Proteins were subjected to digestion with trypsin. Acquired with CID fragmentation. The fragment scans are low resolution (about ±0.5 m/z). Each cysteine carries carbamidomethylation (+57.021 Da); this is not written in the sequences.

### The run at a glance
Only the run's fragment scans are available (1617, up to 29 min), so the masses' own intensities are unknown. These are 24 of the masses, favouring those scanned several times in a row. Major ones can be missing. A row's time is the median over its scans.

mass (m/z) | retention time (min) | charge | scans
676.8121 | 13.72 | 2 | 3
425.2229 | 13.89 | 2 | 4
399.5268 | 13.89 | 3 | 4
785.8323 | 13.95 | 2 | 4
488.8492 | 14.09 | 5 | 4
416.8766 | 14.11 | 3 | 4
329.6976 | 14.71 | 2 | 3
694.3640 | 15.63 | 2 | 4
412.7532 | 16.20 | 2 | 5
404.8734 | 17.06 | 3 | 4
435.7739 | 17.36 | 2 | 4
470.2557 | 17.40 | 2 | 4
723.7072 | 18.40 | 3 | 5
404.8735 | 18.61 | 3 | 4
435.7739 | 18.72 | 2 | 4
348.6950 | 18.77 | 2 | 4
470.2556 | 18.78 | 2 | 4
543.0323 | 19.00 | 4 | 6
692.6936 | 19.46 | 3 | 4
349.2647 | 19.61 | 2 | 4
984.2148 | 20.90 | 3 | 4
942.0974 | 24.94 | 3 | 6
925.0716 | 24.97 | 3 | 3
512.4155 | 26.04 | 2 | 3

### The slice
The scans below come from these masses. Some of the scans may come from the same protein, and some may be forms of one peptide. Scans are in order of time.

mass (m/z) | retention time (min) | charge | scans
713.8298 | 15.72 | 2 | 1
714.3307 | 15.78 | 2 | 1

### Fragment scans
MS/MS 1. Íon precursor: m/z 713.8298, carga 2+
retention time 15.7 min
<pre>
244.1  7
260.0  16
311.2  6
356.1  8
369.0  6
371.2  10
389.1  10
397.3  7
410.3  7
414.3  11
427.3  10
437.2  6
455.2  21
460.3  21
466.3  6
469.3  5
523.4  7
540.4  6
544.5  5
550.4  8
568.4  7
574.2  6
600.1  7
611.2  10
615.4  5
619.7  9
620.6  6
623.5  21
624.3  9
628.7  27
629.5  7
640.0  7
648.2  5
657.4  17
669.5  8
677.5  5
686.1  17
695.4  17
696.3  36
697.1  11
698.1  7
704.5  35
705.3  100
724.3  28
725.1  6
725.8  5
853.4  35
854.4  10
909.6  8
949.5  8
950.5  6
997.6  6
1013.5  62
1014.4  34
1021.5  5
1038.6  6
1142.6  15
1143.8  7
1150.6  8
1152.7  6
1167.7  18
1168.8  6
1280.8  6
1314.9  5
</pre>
Ranked matches:
- LGNECETYAEIK	very high
Peak labels:
260.0	y2
389.1	y3
460.3	y4
623.5	y5
724.3	y6
853.4	y7
427.3	y7^2+
1013.5	y8
1142.6	y9
628.7	y10^2+
657.4	y11^2+
414.3	b4
574.2	b5
1038.6	b9
1167.7	b10
1280.8	b11
371.2	y3-H2O
397.3	b4-NH3
686.1	b6-NH3
949.5	b8-H2O
1021.5	b9-NH3
1150.6	b10-NH3
704.5	precursor-H2O^2+
624.3	y5 iso1
725.1	y6 iso1
854.4	y7 iso1
1014.4	y8 iso1
1168.8	b10 iso1

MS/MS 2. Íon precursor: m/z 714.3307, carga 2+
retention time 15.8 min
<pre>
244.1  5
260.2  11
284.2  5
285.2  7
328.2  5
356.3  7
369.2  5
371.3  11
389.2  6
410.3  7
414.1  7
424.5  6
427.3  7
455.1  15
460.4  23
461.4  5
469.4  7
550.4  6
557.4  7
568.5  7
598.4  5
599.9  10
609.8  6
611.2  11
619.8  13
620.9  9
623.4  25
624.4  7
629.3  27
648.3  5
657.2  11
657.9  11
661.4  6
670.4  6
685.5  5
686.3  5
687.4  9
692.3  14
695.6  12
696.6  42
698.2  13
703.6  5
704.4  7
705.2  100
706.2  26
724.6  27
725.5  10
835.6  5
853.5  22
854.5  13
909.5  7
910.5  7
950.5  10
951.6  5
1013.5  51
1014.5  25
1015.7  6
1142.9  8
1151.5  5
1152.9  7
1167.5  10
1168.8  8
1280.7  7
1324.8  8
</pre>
Ranked matches:
- LGNECETYAEIK picked at isotope +1	very high
Peak labels:
260.2	y2
389.2	y3
460.4	y4
623.4	y5
724.6	y6
853.5	y7
427.3	y7^2+
1013.5	y8
657.2	y11^2+
285.2	b3
414.1	b4
1167.5	b10
1280.7	b11
371.3	y3-H2O
835.6	y7-H2O
619.8	y10-H2O^2+
557.4	b5-NH3
685.5	b6-H2O
686.3	b6-NH3
950.5	b8-NH3
705.2	precursor-H2O^2+
461.4	y4 iso1
624.4	y5 iso1
725.5	y6 iso1
854.5	y7 iso1
951.6	b8-NH3 iso1
1014.5	y8 iso1

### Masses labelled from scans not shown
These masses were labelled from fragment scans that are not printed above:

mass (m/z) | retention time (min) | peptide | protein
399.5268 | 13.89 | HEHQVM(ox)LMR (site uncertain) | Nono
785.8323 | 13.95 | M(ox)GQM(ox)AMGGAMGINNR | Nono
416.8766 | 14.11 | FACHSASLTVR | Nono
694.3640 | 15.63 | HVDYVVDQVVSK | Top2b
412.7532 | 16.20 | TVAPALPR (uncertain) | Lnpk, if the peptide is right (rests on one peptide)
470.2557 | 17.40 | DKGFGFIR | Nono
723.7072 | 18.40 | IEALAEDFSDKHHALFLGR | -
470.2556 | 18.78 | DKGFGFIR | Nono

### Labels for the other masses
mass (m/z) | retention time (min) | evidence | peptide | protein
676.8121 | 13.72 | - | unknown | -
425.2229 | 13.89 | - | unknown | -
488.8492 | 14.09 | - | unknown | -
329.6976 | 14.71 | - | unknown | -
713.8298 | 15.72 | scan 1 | LGNECETYAEIK | -
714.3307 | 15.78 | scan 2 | LGNECETYAEIK picked at isotope +1 | -
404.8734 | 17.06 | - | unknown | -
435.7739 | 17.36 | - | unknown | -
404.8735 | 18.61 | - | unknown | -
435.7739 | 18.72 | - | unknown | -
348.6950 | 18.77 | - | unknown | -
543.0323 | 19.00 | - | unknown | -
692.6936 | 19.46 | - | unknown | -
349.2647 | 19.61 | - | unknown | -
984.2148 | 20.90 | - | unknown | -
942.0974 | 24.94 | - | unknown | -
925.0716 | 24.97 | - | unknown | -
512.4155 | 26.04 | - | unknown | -